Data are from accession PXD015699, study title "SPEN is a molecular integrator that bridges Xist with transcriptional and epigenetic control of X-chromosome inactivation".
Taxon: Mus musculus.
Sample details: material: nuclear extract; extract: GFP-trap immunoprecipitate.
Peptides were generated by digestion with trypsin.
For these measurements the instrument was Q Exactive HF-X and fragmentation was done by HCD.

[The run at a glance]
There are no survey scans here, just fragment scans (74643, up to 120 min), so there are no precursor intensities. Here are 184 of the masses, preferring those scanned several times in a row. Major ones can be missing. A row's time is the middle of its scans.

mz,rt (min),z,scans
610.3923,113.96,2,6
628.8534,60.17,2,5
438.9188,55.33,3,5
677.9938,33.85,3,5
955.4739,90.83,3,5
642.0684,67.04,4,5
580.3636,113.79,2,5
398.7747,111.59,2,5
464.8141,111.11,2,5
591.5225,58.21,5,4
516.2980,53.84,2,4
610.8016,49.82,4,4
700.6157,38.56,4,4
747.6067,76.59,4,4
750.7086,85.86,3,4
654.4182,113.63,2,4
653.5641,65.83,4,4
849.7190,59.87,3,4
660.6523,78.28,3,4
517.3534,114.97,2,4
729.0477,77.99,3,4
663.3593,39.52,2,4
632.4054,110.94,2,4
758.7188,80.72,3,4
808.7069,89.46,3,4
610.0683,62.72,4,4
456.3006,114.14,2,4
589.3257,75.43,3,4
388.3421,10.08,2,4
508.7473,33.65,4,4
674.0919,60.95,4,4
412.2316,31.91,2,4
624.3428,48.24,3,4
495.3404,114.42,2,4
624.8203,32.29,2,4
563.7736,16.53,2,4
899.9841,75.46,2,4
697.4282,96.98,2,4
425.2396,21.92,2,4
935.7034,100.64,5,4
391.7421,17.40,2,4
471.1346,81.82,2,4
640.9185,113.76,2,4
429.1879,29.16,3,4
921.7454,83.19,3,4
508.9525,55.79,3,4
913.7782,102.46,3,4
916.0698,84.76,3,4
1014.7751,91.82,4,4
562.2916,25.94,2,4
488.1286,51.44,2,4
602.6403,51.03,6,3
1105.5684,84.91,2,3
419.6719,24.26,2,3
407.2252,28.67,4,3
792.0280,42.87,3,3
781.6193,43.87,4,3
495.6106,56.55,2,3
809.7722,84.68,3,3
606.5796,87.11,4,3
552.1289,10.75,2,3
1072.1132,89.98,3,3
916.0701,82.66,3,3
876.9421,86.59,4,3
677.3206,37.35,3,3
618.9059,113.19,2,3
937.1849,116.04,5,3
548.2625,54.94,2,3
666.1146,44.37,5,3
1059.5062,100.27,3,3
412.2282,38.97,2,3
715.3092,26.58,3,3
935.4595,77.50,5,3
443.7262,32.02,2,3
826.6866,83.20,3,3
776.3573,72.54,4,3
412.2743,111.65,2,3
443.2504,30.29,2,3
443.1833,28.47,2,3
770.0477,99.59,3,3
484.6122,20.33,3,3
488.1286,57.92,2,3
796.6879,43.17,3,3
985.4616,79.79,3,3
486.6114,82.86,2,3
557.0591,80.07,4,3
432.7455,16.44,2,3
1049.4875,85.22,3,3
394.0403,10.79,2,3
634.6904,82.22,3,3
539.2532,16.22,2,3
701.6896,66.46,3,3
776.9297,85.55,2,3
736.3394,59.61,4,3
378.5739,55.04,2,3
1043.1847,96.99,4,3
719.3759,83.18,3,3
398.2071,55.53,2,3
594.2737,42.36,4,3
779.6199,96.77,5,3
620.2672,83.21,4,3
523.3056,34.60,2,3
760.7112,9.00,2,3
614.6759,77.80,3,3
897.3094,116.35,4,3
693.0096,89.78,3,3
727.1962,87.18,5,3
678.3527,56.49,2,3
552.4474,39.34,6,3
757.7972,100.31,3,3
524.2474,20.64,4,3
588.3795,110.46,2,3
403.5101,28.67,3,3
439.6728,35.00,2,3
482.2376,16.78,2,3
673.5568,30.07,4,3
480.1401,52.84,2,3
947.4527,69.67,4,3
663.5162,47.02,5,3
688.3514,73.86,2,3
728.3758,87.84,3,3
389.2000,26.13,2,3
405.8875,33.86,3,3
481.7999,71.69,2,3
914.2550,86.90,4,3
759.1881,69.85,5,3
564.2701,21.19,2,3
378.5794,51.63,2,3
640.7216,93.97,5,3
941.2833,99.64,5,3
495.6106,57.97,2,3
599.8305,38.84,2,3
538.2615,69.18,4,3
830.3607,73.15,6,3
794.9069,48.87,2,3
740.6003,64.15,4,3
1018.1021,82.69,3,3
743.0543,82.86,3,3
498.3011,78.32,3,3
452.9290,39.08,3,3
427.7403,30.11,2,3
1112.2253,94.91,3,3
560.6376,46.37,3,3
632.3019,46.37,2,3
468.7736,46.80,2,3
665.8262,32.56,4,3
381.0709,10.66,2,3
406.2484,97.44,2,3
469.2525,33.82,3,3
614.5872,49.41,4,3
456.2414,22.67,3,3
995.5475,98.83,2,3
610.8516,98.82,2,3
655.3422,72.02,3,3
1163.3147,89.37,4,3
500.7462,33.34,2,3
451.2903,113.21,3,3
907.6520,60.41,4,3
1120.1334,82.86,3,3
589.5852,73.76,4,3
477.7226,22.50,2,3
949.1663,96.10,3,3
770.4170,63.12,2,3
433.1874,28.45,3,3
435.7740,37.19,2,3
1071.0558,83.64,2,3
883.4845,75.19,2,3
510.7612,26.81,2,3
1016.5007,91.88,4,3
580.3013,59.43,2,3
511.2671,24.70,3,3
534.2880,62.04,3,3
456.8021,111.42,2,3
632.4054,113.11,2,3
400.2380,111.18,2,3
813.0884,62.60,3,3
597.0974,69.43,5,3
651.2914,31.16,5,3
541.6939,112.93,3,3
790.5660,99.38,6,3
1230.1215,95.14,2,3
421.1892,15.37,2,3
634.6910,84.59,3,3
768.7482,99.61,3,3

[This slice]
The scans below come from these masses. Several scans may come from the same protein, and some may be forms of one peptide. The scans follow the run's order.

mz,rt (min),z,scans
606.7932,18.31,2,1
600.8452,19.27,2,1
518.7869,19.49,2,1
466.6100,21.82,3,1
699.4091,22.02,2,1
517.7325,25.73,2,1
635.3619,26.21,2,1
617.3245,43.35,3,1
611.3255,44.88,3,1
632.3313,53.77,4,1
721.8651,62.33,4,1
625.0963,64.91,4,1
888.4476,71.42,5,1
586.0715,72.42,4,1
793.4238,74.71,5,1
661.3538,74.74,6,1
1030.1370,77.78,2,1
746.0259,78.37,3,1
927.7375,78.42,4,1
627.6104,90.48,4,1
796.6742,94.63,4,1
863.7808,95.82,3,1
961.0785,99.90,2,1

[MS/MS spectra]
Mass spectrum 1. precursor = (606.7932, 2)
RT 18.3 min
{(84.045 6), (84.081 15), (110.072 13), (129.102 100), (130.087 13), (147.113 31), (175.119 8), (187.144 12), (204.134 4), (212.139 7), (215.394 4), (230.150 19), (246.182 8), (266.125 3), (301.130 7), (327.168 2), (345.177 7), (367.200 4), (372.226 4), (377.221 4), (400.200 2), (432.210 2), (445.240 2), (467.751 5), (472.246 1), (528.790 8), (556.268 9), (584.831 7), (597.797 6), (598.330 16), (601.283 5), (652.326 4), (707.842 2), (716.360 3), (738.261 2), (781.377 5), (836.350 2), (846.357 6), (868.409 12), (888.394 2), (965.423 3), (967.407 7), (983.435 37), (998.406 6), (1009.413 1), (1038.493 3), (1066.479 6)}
First choice: TKDSSTSEMVK
Est. probability: 0.99
Next best: none in contention
Peak annotations: 84.045 is E-H2O immonium, 84.081 is K-NH3 immonium, 129.102 is y1-H2O, 130.087 is y1-NH3, 147.113 is y1, 212.139 is b2-H2O, 230.150 is b2, 246.182 is y2, 327.168 is b3-H2O, 345.177 is b3, 377.221 is y3, 432.210 is b4, 556.268 is y10++, 781.377 is y7, 868.409 is y8, 965.423 is y9-H2O, 967.407 is b9, 983.435 is y9, 1066.479 is b10

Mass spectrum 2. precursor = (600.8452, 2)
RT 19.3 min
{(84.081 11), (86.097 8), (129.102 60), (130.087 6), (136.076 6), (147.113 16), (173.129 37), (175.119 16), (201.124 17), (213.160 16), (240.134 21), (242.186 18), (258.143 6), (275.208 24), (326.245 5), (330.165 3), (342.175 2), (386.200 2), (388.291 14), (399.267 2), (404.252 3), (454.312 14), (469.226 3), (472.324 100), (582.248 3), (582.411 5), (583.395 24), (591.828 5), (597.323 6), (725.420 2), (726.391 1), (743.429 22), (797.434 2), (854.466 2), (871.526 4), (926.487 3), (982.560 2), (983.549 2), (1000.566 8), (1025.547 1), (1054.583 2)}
First choice: SIEKPIEEKK
Est. probability: 0.99
Next best: none in contention
Peak annotations: 84.081 is K-NH3 immonium, 86.097 is L/I immonium, 129.102 is y1-H2O, 130.087 is y1-NH3, 147.113 is y1, 173.129 is a2, 201.124 is b2, 275.208 is y2, 330.165 is b3, 404.252 is y3, 469.226 is internal PIEE, 597.323 is internal PIEEK, 725.420 is y6-H2O, 743.429 is y6, 797.434 is b7, 871.526 is y7, 926.487 is b8, 982.560 is y8-H2O, 983.549 is y8-NH3, 1000.566 is y8, 1054.583 is b9

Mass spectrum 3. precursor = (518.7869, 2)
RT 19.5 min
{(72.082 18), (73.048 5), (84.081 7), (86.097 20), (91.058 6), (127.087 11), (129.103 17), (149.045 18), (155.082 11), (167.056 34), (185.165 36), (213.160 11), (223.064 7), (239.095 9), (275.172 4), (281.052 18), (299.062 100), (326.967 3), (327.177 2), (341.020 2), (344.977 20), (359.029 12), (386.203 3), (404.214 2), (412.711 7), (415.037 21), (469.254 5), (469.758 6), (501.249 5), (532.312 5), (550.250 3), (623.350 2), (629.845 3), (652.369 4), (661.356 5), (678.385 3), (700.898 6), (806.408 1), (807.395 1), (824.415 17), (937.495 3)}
First choice: VLYEKEQK
Est. probability: 0.99
Next best: none in contention
Peak annotations: 72.082 is V immonium, 84.081 is K-NH3 immonium, 86.097 is L/I immonium, 129.103 is y1-H2O, 185.165 is a2, 213.160 is b2, 275.172 is y2, 386.203 is y3-H2O, 404.214 is y3, 412.711 is y6++, 469.254 is y7++, 532.312 is y4, 550.250 is internal YEKE, 661.356 is y5, 806.408 is y6-H2O, 807.395 is y6-NH3, 824.415 is y6, 937.495 is y7

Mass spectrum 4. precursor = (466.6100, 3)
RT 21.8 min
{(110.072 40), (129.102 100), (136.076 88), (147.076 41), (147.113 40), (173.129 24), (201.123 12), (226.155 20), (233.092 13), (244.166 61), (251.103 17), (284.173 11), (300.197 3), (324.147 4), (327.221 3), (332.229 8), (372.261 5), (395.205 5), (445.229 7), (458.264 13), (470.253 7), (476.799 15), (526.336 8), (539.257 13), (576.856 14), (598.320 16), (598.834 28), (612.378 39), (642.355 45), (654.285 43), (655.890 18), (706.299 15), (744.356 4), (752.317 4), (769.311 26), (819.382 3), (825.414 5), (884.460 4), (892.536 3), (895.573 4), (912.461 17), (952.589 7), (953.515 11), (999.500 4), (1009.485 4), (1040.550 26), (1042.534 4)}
First choice: SSATVGPKAPAVGKK
Est. probability: 0.99
Next best: none in contention
Peak annotations: 129.102 is y1-H2O, 147.076 is a2, 147.113 is y1, 300.197 is y6++, 332.229 is y3, 476.799 is y10++, 526.336 is y11++, 576.856 is y12++, 612.378 is y13++, 655.890 is y14++, 895.573 is y9, 952.589 is y10

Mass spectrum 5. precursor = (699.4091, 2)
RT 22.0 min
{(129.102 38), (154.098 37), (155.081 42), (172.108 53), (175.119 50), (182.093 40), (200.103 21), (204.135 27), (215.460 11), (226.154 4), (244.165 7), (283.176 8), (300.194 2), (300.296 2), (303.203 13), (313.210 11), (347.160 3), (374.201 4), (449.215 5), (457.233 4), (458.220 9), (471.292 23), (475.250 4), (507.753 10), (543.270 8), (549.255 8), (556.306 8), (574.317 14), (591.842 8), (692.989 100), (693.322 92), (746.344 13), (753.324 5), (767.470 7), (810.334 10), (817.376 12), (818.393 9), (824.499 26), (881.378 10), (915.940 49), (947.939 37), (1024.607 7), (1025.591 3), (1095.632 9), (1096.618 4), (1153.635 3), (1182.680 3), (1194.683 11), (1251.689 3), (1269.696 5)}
First choice: KSSATVGPKAPAVGK
Est. probability: 0.99
Next best: none in contention
Peak annotations: 129.102 is y1-H2O, 204.135 is y2, 283.176 is internal GPK, 303.203 is y3, 374.201 is b4, 457.233 is b5-H2O, 458.220 is b5-NH3, 471.292 is y5, 475.250 is b5, 556.306 is b6-H2O, 574.317 is b6, 591.842 is y13++, 767.470 is y8, 824.499 is y9, 1024.607 is y11, 1095.632 is b12, 1182.680 is y13, 1194.683 is b13, 1251.689 is b14, 1269.696 is y14

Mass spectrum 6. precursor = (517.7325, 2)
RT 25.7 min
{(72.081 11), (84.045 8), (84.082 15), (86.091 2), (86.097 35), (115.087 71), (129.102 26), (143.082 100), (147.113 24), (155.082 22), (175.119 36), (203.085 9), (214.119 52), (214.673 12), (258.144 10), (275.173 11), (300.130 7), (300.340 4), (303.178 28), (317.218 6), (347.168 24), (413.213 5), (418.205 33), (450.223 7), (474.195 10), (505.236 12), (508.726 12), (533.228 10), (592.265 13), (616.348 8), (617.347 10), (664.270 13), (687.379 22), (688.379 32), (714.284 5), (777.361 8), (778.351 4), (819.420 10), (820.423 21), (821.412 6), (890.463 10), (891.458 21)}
First choice: QEIMDDQR
Est. probability: 0.99
Next best: none in contention
Peak annotations: 84.045 is E-H2O immonium, 86.097 is L/I immonium, 175.119 is y1, 303.178 is y2, 418.205 is y3, 508.726 is precursor-H2O++, 533.228 is y4, 664.270 is y5, 714.284 is b6-H2O, 777.361 is y6

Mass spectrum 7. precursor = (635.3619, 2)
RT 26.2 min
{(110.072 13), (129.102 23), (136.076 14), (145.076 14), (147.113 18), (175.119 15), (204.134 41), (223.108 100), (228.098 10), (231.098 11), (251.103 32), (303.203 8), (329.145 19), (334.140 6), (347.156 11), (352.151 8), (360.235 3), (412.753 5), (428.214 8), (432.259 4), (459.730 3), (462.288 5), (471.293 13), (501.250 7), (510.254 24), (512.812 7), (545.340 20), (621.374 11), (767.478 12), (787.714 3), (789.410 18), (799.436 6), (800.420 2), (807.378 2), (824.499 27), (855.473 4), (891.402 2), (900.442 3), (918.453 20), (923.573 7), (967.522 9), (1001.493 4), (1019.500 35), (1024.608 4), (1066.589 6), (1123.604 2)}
Against scan 5, this peptide measures about 128.09 Da lighter. The peaks in common include scan 5's y2, y3, y5, y8, y9 and y11. Shifted by that mass: that scan's b5 to 347.156 (b4 here), b12 to 967.522 (b11 here), b13 to 1066.589 (b12 here), b14 to 1123.604 (b13 here).
First choice: SSATVGPKAPAVGK
Est. probability: 0.99
Next best: none in contention
Peak annotations: 129.102 is y1-H2O, 147.113 is y1, 204.134 is y2, 228.098 is b3-H2O, 303.203 is y3, 329.145 is b4-H2O, 347.156 is b4, 412.753 is y9++, 428.214 is b5-H2O, 462.288 is y10++, 471.293 is y5, 512.812 is y11++, 767.478 is y8, 799.436 is b9, 824.499 is y9, 923.573 is y10, 967.522 is b11, 1024.608 is y11, 1066.589 is b12, 1123.604 is b13

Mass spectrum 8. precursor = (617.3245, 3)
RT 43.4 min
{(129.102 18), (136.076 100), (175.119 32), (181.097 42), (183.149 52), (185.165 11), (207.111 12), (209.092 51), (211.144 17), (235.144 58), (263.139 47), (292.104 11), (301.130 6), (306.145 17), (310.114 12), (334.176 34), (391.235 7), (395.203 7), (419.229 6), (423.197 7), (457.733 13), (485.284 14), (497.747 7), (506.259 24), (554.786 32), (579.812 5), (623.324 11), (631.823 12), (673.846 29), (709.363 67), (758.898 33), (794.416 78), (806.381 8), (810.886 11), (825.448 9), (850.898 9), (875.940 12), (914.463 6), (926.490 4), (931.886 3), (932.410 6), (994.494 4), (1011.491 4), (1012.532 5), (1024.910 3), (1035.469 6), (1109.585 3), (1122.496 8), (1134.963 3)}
First choice: VYAVATSTNTPCTRIPR
Est. probability: 0.99
Next best: none in contention
Peak annotations: 136.076 is Y immonium, 175.119 is y1, 183.149 is internal IP-CO, 211.144 is internal IP, 235.144 is a2, 263.139 is b2, 334.176 is b3, 623.324 is y11++, 673.846 is y12++, 709.363 is y13++, 758.898 is y14++, 794.416 is y15++, 926.490 is y8-NH3

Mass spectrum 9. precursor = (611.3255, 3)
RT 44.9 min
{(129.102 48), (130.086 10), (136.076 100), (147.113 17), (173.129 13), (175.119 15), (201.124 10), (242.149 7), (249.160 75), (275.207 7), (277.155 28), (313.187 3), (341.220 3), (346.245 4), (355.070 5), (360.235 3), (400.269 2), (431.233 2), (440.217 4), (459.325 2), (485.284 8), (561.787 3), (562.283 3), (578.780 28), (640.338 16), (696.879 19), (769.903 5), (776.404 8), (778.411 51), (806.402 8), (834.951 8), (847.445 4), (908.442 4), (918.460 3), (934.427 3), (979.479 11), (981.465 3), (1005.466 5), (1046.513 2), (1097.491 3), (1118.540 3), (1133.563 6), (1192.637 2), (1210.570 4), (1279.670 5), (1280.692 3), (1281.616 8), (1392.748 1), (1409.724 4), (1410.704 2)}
First choice: YLYLSTMERSELAKK
Est. probability: 0.99
Next best: none in contention
Peak annotations: 129.102 is y1-H2O, 130.086 is y1-NH3, 136.076 is Y immonium, 147.113 is y1, 173.129 is internal LS-CO, 201.124 is internal LS, 249.160 is a2, 275.207 is y2, 277.155 is b2, 346.245 is y3, 440.217 is b3, 459.325 is y4, 640.338 is b5, 696.879 is y12++, 769.903 is y13-NH3++, 778.411 is y13++, 834.951 is y14++, 1192.637 is y10, 1279.670 is y11, 1392.748 is y12

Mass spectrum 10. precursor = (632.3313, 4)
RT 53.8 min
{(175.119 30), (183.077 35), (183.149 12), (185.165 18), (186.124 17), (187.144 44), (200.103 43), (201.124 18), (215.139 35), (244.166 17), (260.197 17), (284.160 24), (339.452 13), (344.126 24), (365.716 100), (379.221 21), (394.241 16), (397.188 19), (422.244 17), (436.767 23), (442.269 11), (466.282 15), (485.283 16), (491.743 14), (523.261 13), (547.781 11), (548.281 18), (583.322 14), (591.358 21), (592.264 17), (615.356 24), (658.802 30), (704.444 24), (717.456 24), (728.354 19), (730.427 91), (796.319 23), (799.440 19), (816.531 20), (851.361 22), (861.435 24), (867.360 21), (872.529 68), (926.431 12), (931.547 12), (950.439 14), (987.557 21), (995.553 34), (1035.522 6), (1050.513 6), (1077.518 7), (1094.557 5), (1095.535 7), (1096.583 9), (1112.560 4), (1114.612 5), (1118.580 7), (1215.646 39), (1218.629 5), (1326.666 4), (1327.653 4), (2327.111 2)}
First choice: AQQDTGKPTQKQPMDPALSMLIK
Est. probability: 0.90
Next best: none in contention
Peak annotations: 183.077 is b2-NH3, 187.144 is y3++, 200.103 is b2, 260.197 is y2, 344.126 is internal PMD, 436.767 is y8++, 583.322 is internal PTQKQ, 591.358 is y5, 704.444 is y6, 872.529 is y8, 987.557 is y9, 1077.518 is b20++, 1215.646 is y11

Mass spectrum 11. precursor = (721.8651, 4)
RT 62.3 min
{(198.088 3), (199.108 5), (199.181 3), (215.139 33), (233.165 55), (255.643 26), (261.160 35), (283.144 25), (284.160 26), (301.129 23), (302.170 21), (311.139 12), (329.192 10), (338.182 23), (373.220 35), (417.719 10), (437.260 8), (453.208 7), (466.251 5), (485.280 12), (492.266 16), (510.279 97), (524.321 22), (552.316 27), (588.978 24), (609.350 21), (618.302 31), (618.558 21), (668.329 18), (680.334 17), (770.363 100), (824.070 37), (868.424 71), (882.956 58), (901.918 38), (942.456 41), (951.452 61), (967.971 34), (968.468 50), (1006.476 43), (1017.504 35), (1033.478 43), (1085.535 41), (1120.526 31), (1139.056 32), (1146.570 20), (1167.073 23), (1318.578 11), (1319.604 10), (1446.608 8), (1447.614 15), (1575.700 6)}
First choice: TLSLHYFEEPELRDGFVQNVHTPR
Est. probability: 0.90
Next best: none in contention
Peak annotations: 199.108 is internal TP, 215.139 is b2, 255.643 is y4++, 283.144 is internal YF-CO, 284.160 is b3-H2O, 301.129 is internal HY, 302.170 is b3, 311.139 is internal YF, 338.182 is internal SLH, 373.220 is y3, 417.719 is y7-NH3++, 492.266 is y4-H2O, 510.279 is y4, 524.321 is a5, 552.316 is b5, 588.978 is y15+++, 609.350 is y5, 668.329 is y22++++, 824.070 is y20+++, 882.956 is y15++, 967.971 is b16++, 968.468 is b16++ M+1, 1017.504 is b17++, 1085.535 is y18++, 1120.526 is b9, 1167.073 is y19++

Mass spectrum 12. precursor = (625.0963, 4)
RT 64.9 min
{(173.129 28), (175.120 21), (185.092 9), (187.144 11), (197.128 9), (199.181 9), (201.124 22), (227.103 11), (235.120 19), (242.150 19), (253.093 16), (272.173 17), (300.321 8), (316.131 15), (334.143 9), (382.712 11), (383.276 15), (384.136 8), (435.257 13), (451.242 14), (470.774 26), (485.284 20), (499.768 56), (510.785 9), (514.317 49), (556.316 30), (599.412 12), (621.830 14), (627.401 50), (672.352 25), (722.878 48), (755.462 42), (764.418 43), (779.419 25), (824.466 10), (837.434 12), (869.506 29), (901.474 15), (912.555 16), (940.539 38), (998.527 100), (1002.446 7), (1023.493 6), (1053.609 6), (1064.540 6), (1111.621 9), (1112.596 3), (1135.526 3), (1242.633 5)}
First choice: RLLMLQNALTTMLPHHAGLNPR
Est. probability: 0.99
Next best: none in contention
Peak annotations: 175.120 is y1, 235.120 is internal PH, 242.150 is internal LQ, 272.173 is y2, 316.131 is internal TTM-H2O, 334.143 is internal TTM, 382.712 is y7++, 383.276 is b3, 435.257 is b7++, 451.242 is y8++, 470.774 is b8++, 499.768 is y9++, 514.317 is b4, 556.316 is y5, 621.830 is y11++, 627.401 is b5, 672.352 is y12++, 722.878 is y13++, 755.462 is b6, 764.418 is y7, 779.419 is y14++, 869.506 is b7, 901.474 is y8, 940.539 is b8, 998.527 is y9, 1111.621 is y10

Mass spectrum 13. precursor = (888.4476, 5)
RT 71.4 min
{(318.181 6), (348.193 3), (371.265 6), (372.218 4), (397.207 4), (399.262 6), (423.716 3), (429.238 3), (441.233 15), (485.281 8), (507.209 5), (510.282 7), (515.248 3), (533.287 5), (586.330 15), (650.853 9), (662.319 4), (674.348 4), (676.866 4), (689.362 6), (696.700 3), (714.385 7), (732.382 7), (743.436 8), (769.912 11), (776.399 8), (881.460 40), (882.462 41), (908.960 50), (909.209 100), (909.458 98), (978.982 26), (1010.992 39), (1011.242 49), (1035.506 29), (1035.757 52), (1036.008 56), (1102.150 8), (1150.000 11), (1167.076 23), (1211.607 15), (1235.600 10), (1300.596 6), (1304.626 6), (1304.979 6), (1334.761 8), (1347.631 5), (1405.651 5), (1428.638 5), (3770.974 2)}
First choice: LSVVEYDPGTHDLKTLSLHYFEEPELRDGFVQNVHTPR
Est. probability: 0.60
Next best: none in contention
Peak annotations: 371.265 is a4, 399.262 is b4, 510.282 is y4, 769.912 is y13++, 1167.076 is y19++, 1211.607 is y31+++, 1235.600 is y20++

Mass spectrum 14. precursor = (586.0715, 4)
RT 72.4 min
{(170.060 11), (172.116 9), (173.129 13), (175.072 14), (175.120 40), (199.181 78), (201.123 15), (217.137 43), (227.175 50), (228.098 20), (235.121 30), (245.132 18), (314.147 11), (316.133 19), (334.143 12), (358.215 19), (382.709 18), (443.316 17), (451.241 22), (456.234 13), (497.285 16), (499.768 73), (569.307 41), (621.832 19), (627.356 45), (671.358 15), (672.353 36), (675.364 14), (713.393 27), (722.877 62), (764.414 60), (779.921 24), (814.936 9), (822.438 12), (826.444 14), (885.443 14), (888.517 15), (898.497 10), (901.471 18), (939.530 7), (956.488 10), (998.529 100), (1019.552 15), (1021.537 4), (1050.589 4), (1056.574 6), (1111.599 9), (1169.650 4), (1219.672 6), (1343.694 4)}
Against scan 12, this peptide measures about 156.10 Da lighter. Recurring here: that scan's y8, y8++, y9, y9++, y10, y11++, y12++ and y13++. Moved by the same mass: that scan's b3 to 227.175 (b2 here), b4 to 358.215 (b3 here), b7 to 713.393 (b6 here).
First choice: LLMLQNALTTMLPHHAGLNPR
Est. probability: 0.99
Next best: none in contention
Peak annotations: 175.120 is y1, 199.181 is a2, 217.137 is internal LM-CO, 227.175 is b2, 245.132 is internal LM, 314.147 is internal QNA, 316.133 is internal TTM-H2O, 334.143 is internal TTM, 358.215 is b3, 382.709 is y7++, 451.241 is y8++, 499.768 is y9++, 621.832 is y11++, 627.356 is y6, 672.353 is y12++, 713.393 is b6, 722.877 is y13++, 764.414 is y7, 814.936 is y15++, 901.471 is y8, 998.529 is y9, 1111.599 is y10, 1343.694 is y12

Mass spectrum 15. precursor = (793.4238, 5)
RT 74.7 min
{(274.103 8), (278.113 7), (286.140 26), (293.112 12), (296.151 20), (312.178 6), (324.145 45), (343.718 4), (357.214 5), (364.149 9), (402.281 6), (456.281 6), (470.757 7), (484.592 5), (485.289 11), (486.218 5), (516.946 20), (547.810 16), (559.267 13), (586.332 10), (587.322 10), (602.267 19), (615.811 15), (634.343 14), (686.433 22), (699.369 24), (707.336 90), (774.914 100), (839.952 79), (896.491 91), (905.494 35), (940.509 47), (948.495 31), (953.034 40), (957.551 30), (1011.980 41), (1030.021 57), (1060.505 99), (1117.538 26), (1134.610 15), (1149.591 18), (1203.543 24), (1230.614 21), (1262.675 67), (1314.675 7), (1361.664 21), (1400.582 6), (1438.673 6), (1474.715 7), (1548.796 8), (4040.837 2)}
First choice: QSRPYLLVHVDQELLIYEAFPHDSQLGQGNLKVR
Est. probability: 0.90
Next best: none in contention
Peak annotations: 293.112 is internal YE, 343.718 is y6++, 364.149 is internal YEA, 402.281 is y3, 484.592 is y13+++, 486.218 is internal DQEL, 516.946 is y14+++, 547.810 is b9++, 686.433 is y6, 774.914 is y14++, 839.952 is b14++, 896.491 is b15++, 948.495 is y17++, 953.034 is b16++, 957.551 is b8, 1030.021 is y18++, 1134.610 is b19++

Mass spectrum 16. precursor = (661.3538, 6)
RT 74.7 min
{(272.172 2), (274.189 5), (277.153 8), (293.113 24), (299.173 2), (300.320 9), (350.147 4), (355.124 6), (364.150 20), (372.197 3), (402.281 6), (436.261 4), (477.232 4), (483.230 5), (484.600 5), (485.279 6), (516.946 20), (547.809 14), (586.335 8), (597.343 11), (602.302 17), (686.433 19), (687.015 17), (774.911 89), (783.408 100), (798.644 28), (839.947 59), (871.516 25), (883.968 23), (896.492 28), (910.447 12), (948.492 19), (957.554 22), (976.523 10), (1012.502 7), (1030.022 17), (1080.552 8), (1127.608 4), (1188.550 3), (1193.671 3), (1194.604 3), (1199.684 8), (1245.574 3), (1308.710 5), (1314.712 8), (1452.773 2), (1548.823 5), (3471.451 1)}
The same neutral mass as scan 15, in a different charge state and at about the same time. Recurring here: that scan's b15++, y3, y6, y13+++, y14++, y14+++, y17++ and y18++.
First choice: QSRPYLLVHVDQELLIYEAFPHDSQLGQGNLKVR
Est. probability: 0.99
Next best: none in contention
Peak annotations: 272.172 is y7+++, 274.189 is y2, 277.153 is internal YL, 293.113 is internal YE, 299.173 is internal QLG, 350.147 is internal PHD, 364.150 is internal YEA, 372.197 is b3, 402.281 is y3, 436.261 is y8++, 477.232 is internal IYEA, 484.600 is y13+++, 516.946 is y14+++, 547.809 is b9++, 597.343 is b10++, 686.433 is y6, 687.015 is y18+++, 774.911 is y14++, 783.408 is b13++, 839.947 is b14++, 871.516 is y8, 883.968 is y16++, 896.492 is b15++, 948.492 is y17++, 957.554 is b8, 1030.022 is y18++, 1193.671 is b10, 1199.684 is y11, 1308.710 is b11, 1314.712 is y12, 1548.823 is y14

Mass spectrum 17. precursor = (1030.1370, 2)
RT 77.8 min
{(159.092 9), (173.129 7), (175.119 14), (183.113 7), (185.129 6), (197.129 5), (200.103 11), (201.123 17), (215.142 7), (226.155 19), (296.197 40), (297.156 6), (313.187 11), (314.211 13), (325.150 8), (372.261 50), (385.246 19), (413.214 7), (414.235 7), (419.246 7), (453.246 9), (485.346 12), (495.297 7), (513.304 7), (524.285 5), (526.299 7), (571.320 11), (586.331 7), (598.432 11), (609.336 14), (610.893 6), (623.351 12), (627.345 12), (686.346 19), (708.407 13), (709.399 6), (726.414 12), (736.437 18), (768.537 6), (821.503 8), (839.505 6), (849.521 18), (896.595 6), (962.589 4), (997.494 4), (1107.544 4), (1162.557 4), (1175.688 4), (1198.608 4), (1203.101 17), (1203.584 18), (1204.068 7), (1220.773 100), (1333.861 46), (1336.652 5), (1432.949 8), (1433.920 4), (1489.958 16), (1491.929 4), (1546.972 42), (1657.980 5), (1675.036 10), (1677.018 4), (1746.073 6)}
First choice: VTIAQGGVLPNIQAVLLPKK
Est. probability: 0.99
Next best: none in contention
Peak annotations: 173.129 is a2, 183.113 is b2-H2O, 185.129 is internal IA, 200.103 is internal AQ, 201.123 is b2, 226.155 is internal PK, 296.197 is b3-H2O, 313.187 is internal IAQ, 314.211 is b3, 372.261 is y3, 385.246 is b4, 414.235 is internal TIAQ, 453.246 is internal PNIQ, 485.346 is y4, 495.297 is b5-H2O, 513.304 is b5, 524.285 is internal PNIQA, 598.432 is y5, 609.336 is b7-H2O, 610.893 is y11++, 623.351 is internal PNIQAV, 627.345 is b7, 708.407 is b8-H2O, 709.399 is b8-NH3, 726.414 is b8, 768.537 is y7, 821.503 is b9-H2O, 839.505 is b9, 896.595 is y8, 1220.773 is y11, 1333.861 is y12, 1432.949 is y13, 1489.958 is y14, 1546.972 is y15, 1657.980 is y16-NH3, 1675.036 is y16, 1746.073 is y17

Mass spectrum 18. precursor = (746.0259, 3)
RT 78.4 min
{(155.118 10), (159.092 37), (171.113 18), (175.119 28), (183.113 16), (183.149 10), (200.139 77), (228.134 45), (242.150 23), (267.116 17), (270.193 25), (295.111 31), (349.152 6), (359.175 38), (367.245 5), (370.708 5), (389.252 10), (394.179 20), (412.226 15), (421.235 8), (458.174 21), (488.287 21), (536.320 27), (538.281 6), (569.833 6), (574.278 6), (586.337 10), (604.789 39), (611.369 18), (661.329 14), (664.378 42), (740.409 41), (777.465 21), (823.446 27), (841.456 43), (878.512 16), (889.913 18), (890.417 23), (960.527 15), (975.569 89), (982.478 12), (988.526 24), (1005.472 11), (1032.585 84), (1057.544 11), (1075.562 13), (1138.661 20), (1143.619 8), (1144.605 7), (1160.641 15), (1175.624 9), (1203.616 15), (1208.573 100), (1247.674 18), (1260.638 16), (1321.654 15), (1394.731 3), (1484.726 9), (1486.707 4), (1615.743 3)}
First choice: NLMVYMYLPEAKESFGGMR
Est. probability: 0.99
Next best: none in contention
Peak annotations: 175.119 is y1, 200.139 is a2, 228.134 is b2, 349.152 is internal SFGG, 359.175 is b3, 394.179 is internal MVY, 458.174 is internal YMY, 604.789 is y11++, 661.329 is y12++, 889.913 is y15++, 890.417 is y15++ M+1, 982.478 is y9, 1208.573 is y11, 1321.654 is y12, 1484.726 is y13
Another precursor seems to contribute: RLPPFETFSQGPTLQFTLR/3 at m/z 745.74, with 270.193 is b2, 367.245 is b3, 389.252 is y3, 536.320 is y4, 611.369 is b5, 664.378 is y5, 740.409 is b6, 777.465 is y6, 841.456 is b7, 878.512 is y7, 975.569 is y8, 988.526 is b8, 1032.585 is y9, 1075.562 is b9, 1160.641 is y10, 1203.616 is b10, 1247.674 is y11, 1260.638 is b11

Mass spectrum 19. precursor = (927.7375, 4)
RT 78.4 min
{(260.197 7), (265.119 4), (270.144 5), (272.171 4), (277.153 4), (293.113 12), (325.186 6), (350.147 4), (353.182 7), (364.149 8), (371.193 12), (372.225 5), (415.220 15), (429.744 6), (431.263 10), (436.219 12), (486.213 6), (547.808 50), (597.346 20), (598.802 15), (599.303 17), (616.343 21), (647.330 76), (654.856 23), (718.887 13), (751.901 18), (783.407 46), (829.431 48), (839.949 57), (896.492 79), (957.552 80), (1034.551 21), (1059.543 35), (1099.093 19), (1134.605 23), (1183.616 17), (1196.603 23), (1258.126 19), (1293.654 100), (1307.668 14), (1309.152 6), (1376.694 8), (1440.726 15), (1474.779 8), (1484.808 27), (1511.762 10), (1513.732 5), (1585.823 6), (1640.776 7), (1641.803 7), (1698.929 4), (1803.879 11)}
Relative to scan 16, this peptide measures about 255.16 Da lighter. Shared peaks include scan 16's b8, b9++, b10++, b13++, b14++ and b15++. Shifted by that mass, divided by the ion's charge: that scan's y8 to 616.343 (y6 here), y12 to 1059.543 (y10 here), y14 to 1293.654 (y12 here), y14++ to 647.330 (y12++ here).
First choice: QSRPYLLVHVDQELLIYEAFPHDSQLGQGNLK
Est. probability: 0.99
Next best: none in contention
Peak annotations: 260.197 is y2, 265.119 is internal YE-CO, 277.153 is internal YL, 293.113 is internal YE, 350.147 is internal PHD, 353.182 is internal QEL-H2O, 364.149 is internal YEA, 371.193 is internal QEL, 429.744 is b7++, 431.263 is y4, 547.808 is b9++, 597.346 is b10++, 598.802 is y11++, 599.303 is y11++ M+1, 616.343 is y6, 647.330 is y12++, 654.856 is b11++, 718.887 is b12++, 783.407 is b13++, 839.949 is b14++, 896.492 is b15++, 957.552 is b8, 1059.543 is y10, 1099.093 is b18++, 1134.605 is b19++, 1196.603 is y11, 1258.126 is y22++, 1293.654 is y12, 1307.668 is y23++, 1440.726 is y13, 1511.762 is y14, 1803.879 is y16

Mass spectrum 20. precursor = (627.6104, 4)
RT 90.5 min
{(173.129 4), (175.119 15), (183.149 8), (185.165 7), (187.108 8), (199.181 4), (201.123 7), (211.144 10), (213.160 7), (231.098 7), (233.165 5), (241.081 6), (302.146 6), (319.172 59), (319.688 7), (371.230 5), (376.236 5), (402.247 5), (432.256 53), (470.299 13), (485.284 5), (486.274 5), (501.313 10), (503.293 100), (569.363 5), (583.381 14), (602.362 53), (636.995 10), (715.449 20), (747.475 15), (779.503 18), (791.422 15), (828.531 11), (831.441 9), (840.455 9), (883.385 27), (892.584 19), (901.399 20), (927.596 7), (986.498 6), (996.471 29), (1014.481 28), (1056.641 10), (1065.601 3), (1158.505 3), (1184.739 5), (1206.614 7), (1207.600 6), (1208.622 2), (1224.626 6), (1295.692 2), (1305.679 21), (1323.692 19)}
First choice: EEATRQGELPLVKEVLLVALGSR
Est. probability: 0.99
Next best: none in contention
Peak annotations: 175.119 is y1, 183.149 is internal LP-CO, 185.165 is internal LV-CO, 211.144 is internal LP, 213.160 is internal LV, 231.098 is a2, 241.081 is b2-H2O, 302.146 is y3-NH3, 319.172 is y3, 432.256 is y4, 470.299 is internal LVKE, 485.284 is y5-H2O, 503.293 is y5, 602.362 is y6, 715.449 is y7, 747.475 is y14++, 828.531 is y8, 831.441 is b15-H2O++, 840.455 is b15++, 883.385 is b8-H2O, 901.399 is b8, 927.596 is y9, 996.471 is b9-H2O, 1014.481 is b9, 1056.641 is y10, 1184.739 is y11, 1206.614 is b11-H2O, 1207.600 is b11-NH3, 1224.626 is b11, 1295.692 is a12, 1305.679 is b12-H2O, 1323.692 is b12

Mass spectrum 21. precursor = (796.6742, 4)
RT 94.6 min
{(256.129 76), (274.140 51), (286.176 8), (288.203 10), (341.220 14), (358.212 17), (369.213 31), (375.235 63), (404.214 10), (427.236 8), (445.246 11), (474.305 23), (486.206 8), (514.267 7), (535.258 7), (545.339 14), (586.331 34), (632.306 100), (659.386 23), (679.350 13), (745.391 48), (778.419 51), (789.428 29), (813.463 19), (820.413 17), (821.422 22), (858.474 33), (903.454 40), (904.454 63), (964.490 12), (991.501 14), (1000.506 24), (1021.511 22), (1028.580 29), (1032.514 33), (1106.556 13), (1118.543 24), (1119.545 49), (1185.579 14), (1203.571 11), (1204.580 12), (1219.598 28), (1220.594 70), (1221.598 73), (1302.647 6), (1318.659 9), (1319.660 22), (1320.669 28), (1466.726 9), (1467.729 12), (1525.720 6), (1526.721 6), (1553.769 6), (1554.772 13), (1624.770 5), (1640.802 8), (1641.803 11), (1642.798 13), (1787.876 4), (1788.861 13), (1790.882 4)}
First choice: SVVWENKHITWFATLDGGIGLLLPMQEK with an M+1 precursor
Est. probability: 0.90
Next best: none in contention
Peak annotations: 286.176 is b3, 404.214 is y3, 535.258 is y4, 632.306 is y5, 745.391 is y6, 858.474 is y7, 964.490 is b16++, 1021.511 is b18++, 1028.580 is y9, 1106.556 is b20++

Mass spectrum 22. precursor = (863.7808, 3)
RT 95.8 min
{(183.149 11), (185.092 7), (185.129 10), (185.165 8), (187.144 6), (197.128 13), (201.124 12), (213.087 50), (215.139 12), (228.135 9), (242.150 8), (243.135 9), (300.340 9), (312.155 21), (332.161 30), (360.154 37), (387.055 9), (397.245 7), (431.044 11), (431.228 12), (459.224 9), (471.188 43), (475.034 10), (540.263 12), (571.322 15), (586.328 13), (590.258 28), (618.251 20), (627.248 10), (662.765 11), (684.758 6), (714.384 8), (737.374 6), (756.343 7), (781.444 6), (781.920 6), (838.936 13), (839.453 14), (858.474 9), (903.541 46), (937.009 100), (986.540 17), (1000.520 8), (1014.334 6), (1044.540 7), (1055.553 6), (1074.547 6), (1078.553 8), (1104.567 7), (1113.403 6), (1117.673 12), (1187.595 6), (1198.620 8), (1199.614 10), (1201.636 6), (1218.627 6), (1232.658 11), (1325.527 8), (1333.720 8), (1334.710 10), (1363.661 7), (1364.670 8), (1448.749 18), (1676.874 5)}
First choice: (pyro)-QFPDFVPVDIDTDTIPFKDKIR
Est. probability: 0.90
Next best: none in contention
Peak annotations: 312.155 is internal PVD, 360.154 is internal FPD, 459.224 is internal PDFV, 471.188 is b4, 540.263 is internal PVDID, 590.258 is a5, 618.251 is b5, 781.444 is y13++, 838.936 is y14++, 903.541 is y7, 937.009 is y16++, 986.540 is y17++, 1117.673 is y9, 1199.614 is b21-NH3++, 1448.749 is y12, 1676.874 is y14

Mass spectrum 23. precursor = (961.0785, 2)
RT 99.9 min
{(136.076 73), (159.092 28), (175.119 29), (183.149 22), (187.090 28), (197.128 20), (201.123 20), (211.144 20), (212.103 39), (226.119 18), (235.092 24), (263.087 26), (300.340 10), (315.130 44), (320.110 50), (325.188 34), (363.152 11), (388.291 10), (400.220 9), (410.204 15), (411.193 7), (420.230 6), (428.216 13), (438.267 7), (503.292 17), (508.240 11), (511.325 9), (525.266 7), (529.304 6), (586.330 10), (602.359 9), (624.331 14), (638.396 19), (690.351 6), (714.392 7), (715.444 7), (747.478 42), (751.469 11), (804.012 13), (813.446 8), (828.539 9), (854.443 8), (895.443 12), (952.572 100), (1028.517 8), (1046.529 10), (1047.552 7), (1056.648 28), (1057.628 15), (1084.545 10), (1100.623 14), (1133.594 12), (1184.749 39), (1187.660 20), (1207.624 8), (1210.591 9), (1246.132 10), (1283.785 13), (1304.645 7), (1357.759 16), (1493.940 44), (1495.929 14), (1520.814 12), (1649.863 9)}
Compared with scan 20, this peptide measures about 586.27 Da lighter. Shared peaks include scan 20's y1, y5, y6, y7, y8, y10, y11 and y14++. Shifted by that mass: that scan's b8 to 315.130 (b3 here), b9 to 428.216 (b4 here).
First choice: QGELPLVKEVLLVALGSR
Est. probability: 0.99
Next best: none in contention
Peak annotations: 175.119 is y1, 315.130 is b3, 400.220 is a4, 410.204 is b4-H2O, 411.193 is b4-NH3, 428.216 is b4, 503.292 is y5, 508.240 is b5-NH3, 525.266 is b5, 602.359 is y6, 715.444 is y7, 747.478 is y14++, 804.012 is y15++, 828.539 is y8, 952.572 is precursor-NH3++, 1056.648 is y10, 1184.749 is y11, 1283.785 is y12, 1493.940 is y14
Another precursor seems to contribute: MMGAPNLIADSMEYGLSYSVISYLKK/3 at m/z 961.15, with 263.087 is b2, 320.110 is b3, 388.291 is y3, 751.469 is y6, 1187.660 is y10

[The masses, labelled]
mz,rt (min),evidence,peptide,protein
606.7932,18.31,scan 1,TKDSSTSEMVK,Esf1
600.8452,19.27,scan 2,SIEKPIEEKK,Esf1
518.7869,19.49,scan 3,VLYEKEQK,Cpsf1
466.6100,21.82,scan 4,SSATVGPKAPAVGKK,H2ax
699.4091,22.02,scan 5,KSSATVGPKAPAVGK,H2ax
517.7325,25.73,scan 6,QEIMDDQR,Esf1
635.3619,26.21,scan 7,SSATVGPKAPAVGK,H2ax
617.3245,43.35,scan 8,VYAVATSTNTPCTRIPR,Cpsf1
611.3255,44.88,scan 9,YLYLSTMERSELAKK,Cpsf1
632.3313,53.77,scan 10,AQQDTGKPTQKQPMDPALSMLIK,Esf1
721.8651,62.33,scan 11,TLSLHYFEEPELRDGFVQNVHTPR,Cpsf1
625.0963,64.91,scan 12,RLLMLQNALTTMLPHHAGLNPR,Cpsf1
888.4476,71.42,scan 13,LSVVEYDPGTHDLKTLSLHYFEEPELRDGFVQNVHTPR (uncertain),"Cpsf1, if the peptide is right"
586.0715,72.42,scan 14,LLMLQNALTTMLPHHAGLNPR,Cpsf1
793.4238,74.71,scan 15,QSRPYLLVHVDQELLIYEAFPHDSQLGQGNLKVR,Cpsf1
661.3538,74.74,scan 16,QSRPYLLVHVDQELLIYEAFPHDSQLGQGNLKVR,Cpsf1
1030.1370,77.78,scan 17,VTIAQGGVLPNIQAVLLPKK,H2ax (or a close relative)
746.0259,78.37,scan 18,NLMVYMYLPEAKESFGGMR,Cpsf1
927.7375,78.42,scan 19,QSRPYLLVHVDQELLIYEAFPHDSQLGQGNLK,Cpsf1
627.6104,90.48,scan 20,EEATRQGELPLVKEVLLVALGSR,Cpsf1
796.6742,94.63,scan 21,SVVWENKHITWFATLDGGIGLLLPMQEK with an M+1 precursor,Cpsf1
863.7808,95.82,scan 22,(pyro)-QFPDFVPVDIDTDTIPFKDKIR,Ddx55
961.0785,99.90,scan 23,QGELPLVKEVLLVALGSR,Cpsf1

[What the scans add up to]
- Scans 1, 2, 6 and 10: 4 peptides of ESF1 homolog (Esf1, Q3V1V3). These scans cover residues 5-12, 107-116, 189-199 and 805-827 of its 845 residues.
- Scans 3, 8, 9, 11, 12, 14, 15, 16, 18, 19, 20, 21 and 23: 12 peptides of Cleavage and polyadenylation specificity factor subunit 1 (Cpsf1, Q9EPU4). These scans cover residues 117-140, 833-889, 1031-1047, 1160-1167, 1275-1293, 1325-1352, 1356-1377 and 1405-1419 of its 1441 residues. Scan 13 may belong here too.
- Scans 4, 5, 7 and 17: 4 peptides of Histone H2AX (H2ax, P27661). These scans cover residues 101-135 of its 143 residues. 1 of the peptides could also come from a close relative.